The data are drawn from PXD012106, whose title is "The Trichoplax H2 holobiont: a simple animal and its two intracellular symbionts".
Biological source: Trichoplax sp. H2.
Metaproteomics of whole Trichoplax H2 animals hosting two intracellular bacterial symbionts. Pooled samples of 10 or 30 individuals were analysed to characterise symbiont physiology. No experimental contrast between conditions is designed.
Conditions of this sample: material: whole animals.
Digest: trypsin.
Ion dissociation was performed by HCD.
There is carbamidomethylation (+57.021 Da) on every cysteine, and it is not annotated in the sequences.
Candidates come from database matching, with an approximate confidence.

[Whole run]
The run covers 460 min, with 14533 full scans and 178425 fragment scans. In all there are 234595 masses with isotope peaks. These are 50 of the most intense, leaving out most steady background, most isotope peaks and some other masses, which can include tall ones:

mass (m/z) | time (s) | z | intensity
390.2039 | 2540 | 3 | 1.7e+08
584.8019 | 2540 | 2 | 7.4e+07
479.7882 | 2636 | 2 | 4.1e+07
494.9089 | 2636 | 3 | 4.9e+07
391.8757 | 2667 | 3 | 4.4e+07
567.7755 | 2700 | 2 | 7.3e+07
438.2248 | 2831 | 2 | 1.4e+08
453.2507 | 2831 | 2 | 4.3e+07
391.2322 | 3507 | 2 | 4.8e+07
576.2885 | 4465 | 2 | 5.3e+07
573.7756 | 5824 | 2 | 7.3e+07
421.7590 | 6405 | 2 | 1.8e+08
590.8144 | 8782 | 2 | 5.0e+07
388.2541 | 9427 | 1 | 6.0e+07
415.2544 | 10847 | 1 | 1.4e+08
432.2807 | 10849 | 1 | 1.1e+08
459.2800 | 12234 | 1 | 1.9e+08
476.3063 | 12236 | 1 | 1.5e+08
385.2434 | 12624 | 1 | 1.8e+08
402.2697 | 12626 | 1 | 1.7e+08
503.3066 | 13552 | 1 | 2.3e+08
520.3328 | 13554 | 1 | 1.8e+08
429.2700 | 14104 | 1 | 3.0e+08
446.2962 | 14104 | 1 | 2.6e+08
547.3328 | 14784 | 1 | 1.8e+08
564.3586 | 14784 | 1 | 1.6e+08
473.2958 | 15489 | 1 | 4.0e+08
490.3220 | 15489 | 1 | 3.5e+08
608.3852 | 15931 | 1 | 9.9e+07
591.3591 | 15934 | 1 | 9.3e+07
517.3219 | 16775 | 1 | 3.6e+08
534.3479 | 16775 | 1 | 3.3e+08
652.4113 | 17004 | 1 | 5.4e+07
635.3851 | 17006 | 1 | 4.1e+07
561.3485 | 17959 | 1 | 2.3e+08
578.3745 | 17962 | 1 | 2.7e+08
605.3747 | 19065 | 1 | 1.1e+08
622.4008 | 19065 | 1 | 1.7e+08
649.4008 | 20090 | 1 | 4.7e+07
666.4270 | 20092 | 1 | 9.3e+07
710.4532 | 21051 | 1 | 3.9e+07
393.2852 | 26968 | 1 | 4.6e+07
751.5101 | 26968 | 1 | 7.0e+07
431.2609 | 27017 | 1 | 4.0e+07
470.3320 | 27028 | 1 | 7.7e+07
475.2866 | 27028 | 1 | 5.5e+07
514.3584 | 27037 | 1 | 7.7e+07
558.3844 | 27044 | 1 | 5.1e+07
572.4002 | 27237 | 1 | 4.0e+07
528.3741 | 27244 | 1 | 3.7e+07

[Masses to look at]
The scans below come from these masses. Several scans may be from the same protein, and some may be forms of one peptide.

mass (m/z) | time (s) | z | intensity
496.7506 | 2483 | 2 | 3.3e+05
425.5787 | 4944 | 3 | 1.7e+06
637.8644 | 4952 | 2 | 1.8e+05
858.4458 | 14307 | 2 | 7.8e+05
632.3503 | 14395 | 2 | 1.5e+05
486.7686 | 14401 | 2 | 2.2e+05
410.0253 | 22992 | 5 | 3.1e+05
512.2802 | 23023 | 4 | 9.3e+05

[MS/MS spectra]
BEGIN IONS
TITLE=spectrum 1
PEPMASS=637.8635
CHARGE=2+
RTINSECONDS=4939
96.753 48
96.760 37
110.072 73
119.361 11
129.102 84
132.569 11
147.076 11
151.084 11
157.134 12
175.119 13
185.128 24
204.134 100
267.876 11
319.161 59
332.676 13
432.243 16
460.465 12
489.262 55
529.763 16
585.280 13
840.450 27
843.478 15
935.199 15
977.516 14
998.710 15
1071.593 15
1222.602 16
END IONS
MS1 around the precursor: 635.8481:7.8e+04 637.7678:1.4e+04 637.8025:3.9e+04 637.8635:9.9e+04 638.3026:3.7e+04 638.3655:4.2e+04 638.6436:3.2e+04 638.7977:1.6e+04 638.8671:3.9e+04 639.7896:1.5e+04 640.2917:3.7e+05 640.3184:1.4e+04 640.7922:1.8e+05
Top hit: ALLHATHVIDGK (almost certain)
Peaks accounted for: 204.134 (y(2)), 129.102 (y(1)-H2O), 110.072 (imm. H), 319.161 (y(3)), 489.262 (y(9)^2+), 840.450 (y(8)), 185.128 (b(2)), 432.243 (y(4)), 843.478 (b(8)), 1071.593 (b(10)), 977.516 (y(9)), 157.134 (a(2))

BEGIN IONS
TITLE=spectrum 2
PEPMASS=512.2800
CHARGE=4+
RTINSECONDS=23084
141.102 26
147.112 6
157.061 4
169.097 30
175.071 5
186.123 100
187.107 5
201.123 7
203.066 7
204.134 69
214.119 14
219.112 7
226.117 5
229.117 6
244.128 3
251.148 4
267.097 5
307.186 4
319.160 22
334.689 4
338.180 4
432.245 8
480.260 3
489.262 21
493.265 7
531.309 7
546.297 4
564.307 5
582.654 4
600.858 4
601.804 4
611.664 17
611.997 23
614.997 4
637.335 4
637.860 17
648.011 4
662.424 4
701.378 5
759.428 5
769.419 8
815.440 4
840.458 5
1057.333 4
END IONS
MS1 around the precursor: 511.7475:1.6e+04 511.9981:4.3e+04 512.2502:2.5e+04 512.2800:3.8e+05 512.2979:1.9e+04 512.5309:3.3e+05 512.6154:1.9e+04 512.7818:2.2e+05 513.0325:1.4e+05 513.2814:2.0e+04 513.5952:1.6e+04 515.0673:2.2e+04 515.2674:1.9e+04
Relative to scan 1, this peptide measures about 771.38 Da heavier. The peaks in common include scan 1's y(2), y(3), y(4), y(8) and y(9)^2+.
Top hit: NVSDIDKALLHATHVIDGK (almost certain)
Peaks accounted for: 186.123 (a(2)), 204.134 (y(2)), 611.997 (y(17)^3+ 13C), 319.160 (y(3)), 489.262 (y(9)^2+), 611.664 (y(17)^3+), 637.860 (y(12)^2+), 214.119 (b(2)), 769.419 (y(7)), 432.245 (y(4)), 203.066 (int SD), 531.309 (y(5)), 201.123 (int DI-CO), 229.117 (int DI), 147.112 (y(1)), 759.428 (y(14)^2+), 840.458 (y(8)), 187.107 (y(2)-NH3), 175.071 (int SD-CO), 334.689 (y(6)^2+), 614.997 (b(17)^3+), 338.180 (int THV), 251.148 (int LH), 582.654 (y(16)^3+), 244.128 (int DK), 480.260 (y(9)-H2O^2+)

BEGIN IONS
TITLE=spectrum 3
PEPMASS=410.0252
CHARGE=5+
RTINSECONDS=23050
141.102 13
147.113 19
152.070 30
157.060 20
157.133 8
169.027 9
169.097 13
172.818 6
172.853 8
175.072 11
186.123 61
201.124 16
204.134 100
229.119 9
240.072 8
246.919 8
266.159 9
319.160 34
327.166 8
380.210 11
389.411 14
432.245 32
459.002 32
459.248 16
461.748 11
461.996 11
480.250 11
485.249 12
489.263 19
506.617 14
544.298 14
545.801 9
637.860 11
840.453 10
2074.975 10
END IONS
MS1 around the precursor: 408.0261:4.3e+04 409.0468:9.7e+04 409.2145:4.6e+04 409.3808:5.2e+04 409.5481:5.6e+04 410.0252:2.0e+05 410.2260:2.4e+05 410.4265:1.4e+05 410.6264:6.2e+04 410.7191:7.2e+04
Same neutral mass as scan 2, in a different charge state. Shared peaks include that scan's y(1), y(2), y(3), y(4), y(8), y(9)^2+ and y(12)^2+.
Top hit: NVSDIDKALLHATHVIDGK (almost certain)
Peaks accounted for: 204.134 (y(2)), 186.123 (a(2)), 319.160 (y(3)), 432.245 (y(4)), 489.263 (y(9)^2+), 147.113 (y(1)), 201.124 (int DI-CO), 506.617 (y(14)^3+), 637.860 (y(12)^2+), 480.250 (y(9)-H2O^2+), 840.453 (y(8)), 266.159 (y(5)^2+), 229.119 (int DI), 545.801 (y(10)^2+)

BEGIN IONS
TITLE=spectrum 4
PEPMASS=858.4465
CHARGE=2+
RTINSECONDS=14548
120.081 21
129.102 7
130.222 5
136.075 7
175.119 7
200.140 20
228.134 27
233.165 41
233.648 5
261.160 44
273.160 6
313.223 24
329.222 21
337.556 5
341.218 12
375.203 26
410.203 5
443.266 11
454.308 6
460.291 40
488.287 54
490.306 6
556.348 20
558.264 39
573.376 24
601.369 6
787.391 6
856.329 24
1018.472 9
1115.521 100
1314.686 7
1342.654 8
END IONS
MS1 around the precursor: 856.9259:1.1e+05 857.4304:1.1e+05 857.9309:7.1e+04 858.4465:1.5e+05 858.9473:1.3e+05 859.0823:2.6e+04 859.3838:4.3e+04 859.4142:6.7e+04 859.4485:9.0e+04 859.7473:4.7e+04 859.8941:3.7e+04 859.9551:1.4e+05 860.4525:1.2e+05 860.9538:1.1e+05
Top hit: IFIGGLPPNTSDEDLK (highly likely)
Peaks accounted for: 1115.521 (y(10)), 488.287 (b(5)), 261.160 (b(2)), 233.165 (a(2)), 460.291 (a(5)), 558.264 (y(10)^2+), 228.134 (int IGG), 375.203 (int FIGG), 573.376 (a(6)), 120.081 (imm. F), 341.218 (int IGGL), 1018.472 (y(9)), 1342.654 (y(13)), 129.102 (y(1)-H2O), 601.369 (b(6)), 410.203 (int PPNT)

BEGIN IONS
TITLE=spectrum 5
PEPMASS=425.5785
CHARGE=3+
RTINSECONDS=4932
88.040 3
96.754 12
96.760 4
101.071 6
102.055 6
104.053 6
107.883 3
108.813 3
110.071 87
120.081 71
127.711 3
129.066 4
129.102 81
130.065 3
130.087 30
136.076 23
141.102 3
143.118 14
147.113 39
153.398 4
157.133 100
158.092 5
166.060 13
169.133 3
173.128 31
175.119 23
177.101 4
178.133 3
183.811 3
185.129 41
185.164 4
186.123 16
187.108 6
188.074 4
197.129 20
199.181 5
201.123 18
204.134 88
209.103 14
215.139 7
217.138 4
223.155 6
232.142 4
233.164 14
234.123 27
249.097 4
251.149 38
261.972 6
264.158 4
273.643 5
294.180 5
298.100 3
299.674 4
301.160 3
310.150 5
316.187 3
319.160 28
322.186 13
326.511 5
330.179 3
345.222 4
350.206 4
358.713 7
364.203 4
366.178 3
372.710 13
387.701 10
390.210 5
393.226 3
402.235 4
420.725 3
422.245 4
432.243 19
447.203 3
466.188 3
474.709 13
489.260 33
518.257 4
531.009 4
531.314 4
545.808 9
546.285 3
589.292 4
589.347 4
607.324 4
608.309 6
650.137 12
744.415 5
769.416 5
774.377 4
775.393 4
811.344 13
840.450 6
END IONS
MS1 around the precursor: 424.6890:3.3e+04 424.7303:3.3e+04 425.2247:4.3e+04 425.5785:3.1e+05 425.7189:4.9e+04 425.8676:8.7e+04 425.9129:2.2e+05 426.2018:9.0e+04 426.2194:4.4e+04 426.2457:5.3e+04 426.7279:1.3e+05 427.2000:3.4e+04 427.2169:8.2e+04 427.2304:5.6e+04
The same neutral mass as scan 1, at another charge and at about the same time. Recurring here: scan 1's b(2), y(2), y(3), y(4), y(8) and y(9)^2+.
Top hit: ALLHATHVIDGK (almost certain)
Peaks accounted for: 157.133 (a(2)), 204.134 (y(2)), 110.071 (imm. H), 129.102 (y(1)-H2O), 185.129 (b(2)), 147.113 (y(1)), 251.149 (int LH), 489.260 (y(9)^2+), 130.087 (y(1)-NH3), 319.160 (y(3)), 432.243 (y(4)), 186.123 (y(2)-H2O), 209.103 (int HA), 322.186 (int LHA), 372.710 (b(7)^2+), 545.808 (y(10)^2+), 840.450 (y(8)), 187.108 (y(2)-NH3), 223.155 (int LH-CO), 769.416 (y(7)), 326.511 (y(9)^3+), 310.150 (int HAT), 744.415 (b(7)), 364.203 (y(10)^3+), 531.314 (y(5)), 422.245 (b(8)^2+), 589.347 (b(6)-H2O), 88.040 (imm. D), 420.725 (y(8)^2+)

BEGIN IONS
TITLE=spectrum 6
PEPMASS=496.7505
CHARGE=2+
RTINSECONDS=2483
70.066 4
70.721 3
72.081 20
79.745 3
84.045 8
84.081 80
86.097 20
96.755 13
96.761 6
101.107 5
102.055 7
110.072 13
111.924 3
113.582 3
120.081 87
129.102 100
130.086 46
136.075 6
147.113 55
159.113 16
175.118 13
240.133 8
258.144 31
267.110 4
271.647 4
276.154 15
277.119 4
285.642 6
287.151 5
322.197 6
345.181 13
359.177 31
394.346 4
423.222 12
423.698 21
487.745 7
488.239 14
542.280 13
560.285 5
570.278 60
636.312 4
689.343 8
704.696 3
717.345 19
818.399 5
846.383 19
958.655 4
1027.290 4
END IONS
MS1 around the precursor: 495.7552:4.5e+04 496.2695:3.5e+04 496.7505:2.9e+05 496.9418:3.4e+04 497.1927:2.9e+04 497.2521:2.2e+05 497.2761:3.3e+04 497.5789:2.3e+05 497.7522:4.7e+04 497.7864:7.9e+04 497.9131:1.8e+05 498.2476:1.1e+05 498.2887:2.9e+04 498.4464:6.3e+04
Top hit: FREHFEK (highly likely)
Peaks accounted for: 129.102 (y(1)-H2O), 120.081 (imm. F), 84.081 (imm. K-NH3), 570.278 (b(4)), 147.113 (y(1)), 130.086 (y(1)-NH3), 258.144 (y(2)-H2O), 359.177 (b(5)^2+), 423.698 (b(6)^2+), 717.345 (b(5)), 846.383 (b(6)), 276.154 (y(2)), 488.239 (prec-NH3^2+), 110.072 (imm. H), 542.280 (a(4)), 423.222 (y(3)), 84.045 (imm. E-H2O), 102.055 (imm. E), 487.745 (prec-H2O^2+), 285.642 (b(4)^2+), 101.107 (imm. K), 287.151 (b(2)-NH3), 818.399 (a(6)), 560.285 (y(4)), 267.110 (int EH), 277.119 (int FE)

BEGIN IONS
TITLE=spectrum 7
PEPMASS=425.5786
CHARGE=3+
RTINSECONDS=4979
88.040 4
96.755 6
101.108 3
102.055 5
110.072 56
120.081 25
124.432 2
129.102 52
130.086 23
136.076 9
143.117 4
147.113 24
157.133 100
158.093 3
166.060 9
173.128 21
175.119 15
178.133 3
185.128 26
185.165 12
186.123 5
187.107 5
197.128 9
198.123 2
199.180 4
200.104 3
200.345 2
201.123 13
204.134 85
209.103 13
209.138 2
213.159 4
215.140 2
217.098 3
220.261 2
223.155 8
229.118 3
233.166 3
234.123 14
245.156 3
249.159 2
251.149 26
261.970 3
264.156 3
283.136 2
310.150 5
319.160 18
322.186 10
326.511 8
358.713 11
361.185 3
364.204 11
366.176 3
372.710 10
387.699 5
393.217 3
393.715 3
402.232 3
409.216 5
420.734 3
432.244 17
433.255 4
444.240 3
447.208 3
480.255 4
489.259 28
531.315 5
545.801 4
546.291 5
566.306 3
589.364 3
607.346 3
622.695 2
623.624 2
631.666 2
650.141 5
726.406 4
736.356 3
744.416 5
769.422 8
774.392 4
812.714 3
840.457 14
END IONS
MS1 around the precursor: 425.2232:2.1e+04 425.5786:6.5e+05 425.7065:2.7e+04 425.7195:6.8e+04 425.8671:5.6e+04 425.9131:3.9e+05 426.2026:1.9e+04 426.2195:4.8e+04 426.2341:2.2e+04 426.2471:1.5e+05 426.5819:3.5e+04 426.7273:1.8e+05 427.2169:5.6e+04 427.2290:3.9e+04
Same precursor as scan 5. Recurring here: that scan's y(5), y(7), y(8), y(8)^2+, y(9)^2+, y(9)^3+, y(10)^2+ and y(10)^3+.
Top hit: ALLHATHVIDGK (almost certain)
Peaks accounted for: 157.133 (a(2)), 204.134 (y(2)), 110.072 (imm. H), 129.102 (y(1)-H2O), 489.259 (y(9)^2+), 185.128 (b(2)), 251.149 (int LH), 147.113 (y(1)), 130.086 (y(1)-NH3), 319.160 (y(3)), 432.244 (y(4)), 840.457 (y(8)), 209.103 (int HA), 201.123 (int ID-CO), 185.165 (int VI-CO), 364.204 (y(10)^3+), 372.710 (b(7)^2+), 322.186 (int LHA), 223.155 (int LH-CO), 326.511 (y(9)^3+), 769.422 (y(7)), 186.123 (y(2)-H2O), 187.107 (y(2)-NH3), 744.416 (b(7)), 531.315 (y(5)), 409.216 (int ATHV), 310.150 (int HAT), 545.801 (y(10)^2+), 480.255 (y(9)-H2O^2+), 213.159 (int VI), 88.040 (imm. D), 726.406 (b(7)-H2O), 447.208 (int HATH), 229.118 (int ID), 101.108 (imm. K), 420.734 (y(8)^2+), 607.346 (b(6))

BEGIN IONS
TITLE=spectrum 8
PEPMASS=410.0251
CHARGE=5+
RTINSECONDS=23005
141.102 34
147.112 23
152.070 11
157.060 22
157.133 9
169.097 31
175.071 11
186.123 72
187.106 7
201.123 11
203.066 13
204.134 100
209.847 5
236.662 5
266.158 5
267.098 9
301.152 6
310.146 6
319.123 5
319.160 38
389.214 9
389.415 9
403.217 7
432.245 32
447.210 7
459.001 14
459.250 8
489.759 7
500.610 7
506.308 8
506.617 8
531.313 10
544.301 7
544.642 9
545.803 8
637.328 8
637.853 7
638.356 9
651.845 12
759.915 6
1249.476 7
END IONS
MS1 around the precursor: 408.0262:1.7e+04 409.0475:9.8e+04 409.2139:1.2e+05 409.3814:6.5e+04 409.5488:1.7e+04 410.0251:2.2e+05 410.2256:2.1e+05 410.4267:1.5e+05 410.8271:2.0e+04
The same precursor as scan 3. The peaks in common include scan 3's y(1), y(2), y(3), y(4), y(5)^2+, y(10)^2+, y(12)^2+ and y(14)^3+.
Top hit: NVSDIDKALLHATHVIDGK (almost certain)
Peaks accounted for: 204.134 (y(2)), 186.123 (a(2)), 319.160 (y(3)), 432.245 (y(4)), 147.112 (y(1)), 203.066 (int SD), 175.071 (int SD-CO), 531.313 (y(5)), 638.356 (y(12)^2+ 13C), 506.617 (y(14)^3+), 545.803 (y(10)^2+), 187.106 (y(2)-NH3), 447.210 (int HATH), 637.853 (y(12)^2+), 301.152 (b(3)), 266.158 (y(5)^2+)

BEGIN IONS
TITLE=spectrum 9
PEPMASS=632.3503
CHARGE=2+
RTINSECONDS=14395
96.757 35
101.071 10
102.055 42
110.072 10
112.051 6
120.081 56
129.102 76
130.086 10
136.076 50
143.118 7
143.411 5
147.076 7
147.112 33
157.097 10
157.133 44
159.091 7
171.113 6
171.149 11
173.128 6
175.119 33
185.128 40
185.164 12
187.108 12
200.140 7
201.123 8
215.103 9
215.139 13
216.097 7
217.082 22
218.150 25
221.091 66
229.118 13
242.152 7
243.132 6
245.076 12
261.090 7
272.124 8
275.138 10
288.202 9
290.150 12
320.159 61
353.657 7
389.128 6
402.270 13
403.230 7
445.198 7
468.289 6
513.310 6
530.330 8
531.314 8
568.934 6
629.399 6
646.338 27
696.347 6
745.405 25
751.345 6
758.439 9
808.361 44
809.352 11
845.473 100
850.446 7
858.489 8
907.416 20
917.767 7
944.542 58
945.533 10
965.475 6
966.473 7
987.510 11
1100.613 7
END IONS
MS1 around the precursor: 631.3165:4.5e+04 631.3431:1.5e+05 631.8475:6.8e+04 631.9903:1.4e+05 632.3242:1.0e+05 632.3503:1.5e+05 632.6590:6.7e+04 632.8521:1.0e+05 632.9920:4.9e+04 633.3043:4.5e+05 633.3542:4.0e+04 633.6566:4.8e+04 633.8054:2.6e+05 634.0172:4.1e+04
Top hit: YGVVSEVELLR (almost certain)
Peaks accounted for: 845.473 (y(7)), 221.091 (b(2)), 320.159 (b(3)), 944.542 (y(8)), 136.076 (imm. Y), 102.055 (imm. E), 175.119 (y(1)), 288.202 (y(2)), 758.439 (y(6)), 530.330 (y(4)), 629.399 (y(5)), 513.310 (y(4)-NH3)
Another precursor seems to contribute: ELHDANAGVELVDEALAK/3 at m/z 631.99, with 147.112 (y(1)), 218.150 (y(2)), 243.132 (b(2)), 402.270 (y(4)), 531.314 (y(5)), 646.338 (y(6)), 745.405 (y(7)), 808.361 (b(8)), 858.489 (y(8))

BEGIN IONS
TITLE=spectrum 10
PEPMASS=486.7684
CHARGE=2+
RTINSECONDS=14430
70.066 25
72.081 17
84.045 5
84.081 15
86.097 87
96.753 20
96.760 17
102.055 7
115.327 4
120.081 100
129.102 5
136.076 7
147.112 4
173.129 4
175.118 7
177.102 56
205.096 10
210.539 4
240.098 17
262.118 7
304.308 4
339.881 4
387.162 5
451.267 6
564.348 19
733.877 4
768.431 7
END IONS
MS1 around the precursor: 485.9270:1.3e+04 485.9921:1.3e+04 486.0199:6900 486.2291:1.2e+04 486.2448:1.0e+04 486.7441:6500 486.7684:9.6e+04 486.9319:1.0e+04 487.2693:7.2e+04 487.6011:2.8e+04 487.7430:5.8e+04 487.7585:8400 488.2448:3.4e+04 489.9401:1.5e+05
Top hit: GFGFIIYR (almost certain)
Peaks accounted for: 120.081 (imm. F), 86.097 (imm. L/I), 177.102 (a(2)), 564.348 (y(4)), 205.096 (b(2)), 262.118 (b(3)), 768.431 (y(6)), 136.076 (imm. Y), 175.118 (y(1)), 451.267 (y(3))

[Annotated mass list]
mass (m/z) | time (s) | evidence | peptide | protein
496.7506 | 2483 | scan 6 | FREHFEK | RRM domain-containing protein (B3RKY0)
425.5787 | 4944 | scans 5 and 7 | ALLHATHVIDGK | RRM domain-containing protein (B3RKY0)
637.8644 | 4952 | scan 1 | ALLHATHVIDGK | RRM domain-containing protein (B3RKY0)
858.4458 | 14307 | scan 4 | IFIGGLPPNTSDEDLK | RRM domain-containing protein (B3RKY0)
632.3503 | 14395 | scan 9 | YGVVSEVELLR | RRM domain-containing protein (B3RKY0)
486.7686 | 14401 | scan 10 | GFGFIIYR | RRM domain-containing protein (B3RKY0)
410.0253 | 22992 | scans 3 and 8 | NVSDIDKALLHATHVIDGK | RRM domain-containing protein (B3RKY0)
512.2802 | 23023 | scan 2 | NVSDIDKALLHATHVIDGK | RRM domain-containing protein (B3RKY0)

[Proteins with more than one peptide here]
- Scans 1, 2, 3, 4, 5, 6, 7, 8, 9 and 10: 6 peptides of RRM domain-containing protein (TRIADDRAFT_5340, B3RKY0, Trichoplax adhaerens). These scans cover residues 19-25, 45-71, 89-104 and 110-120 of its 172 residues.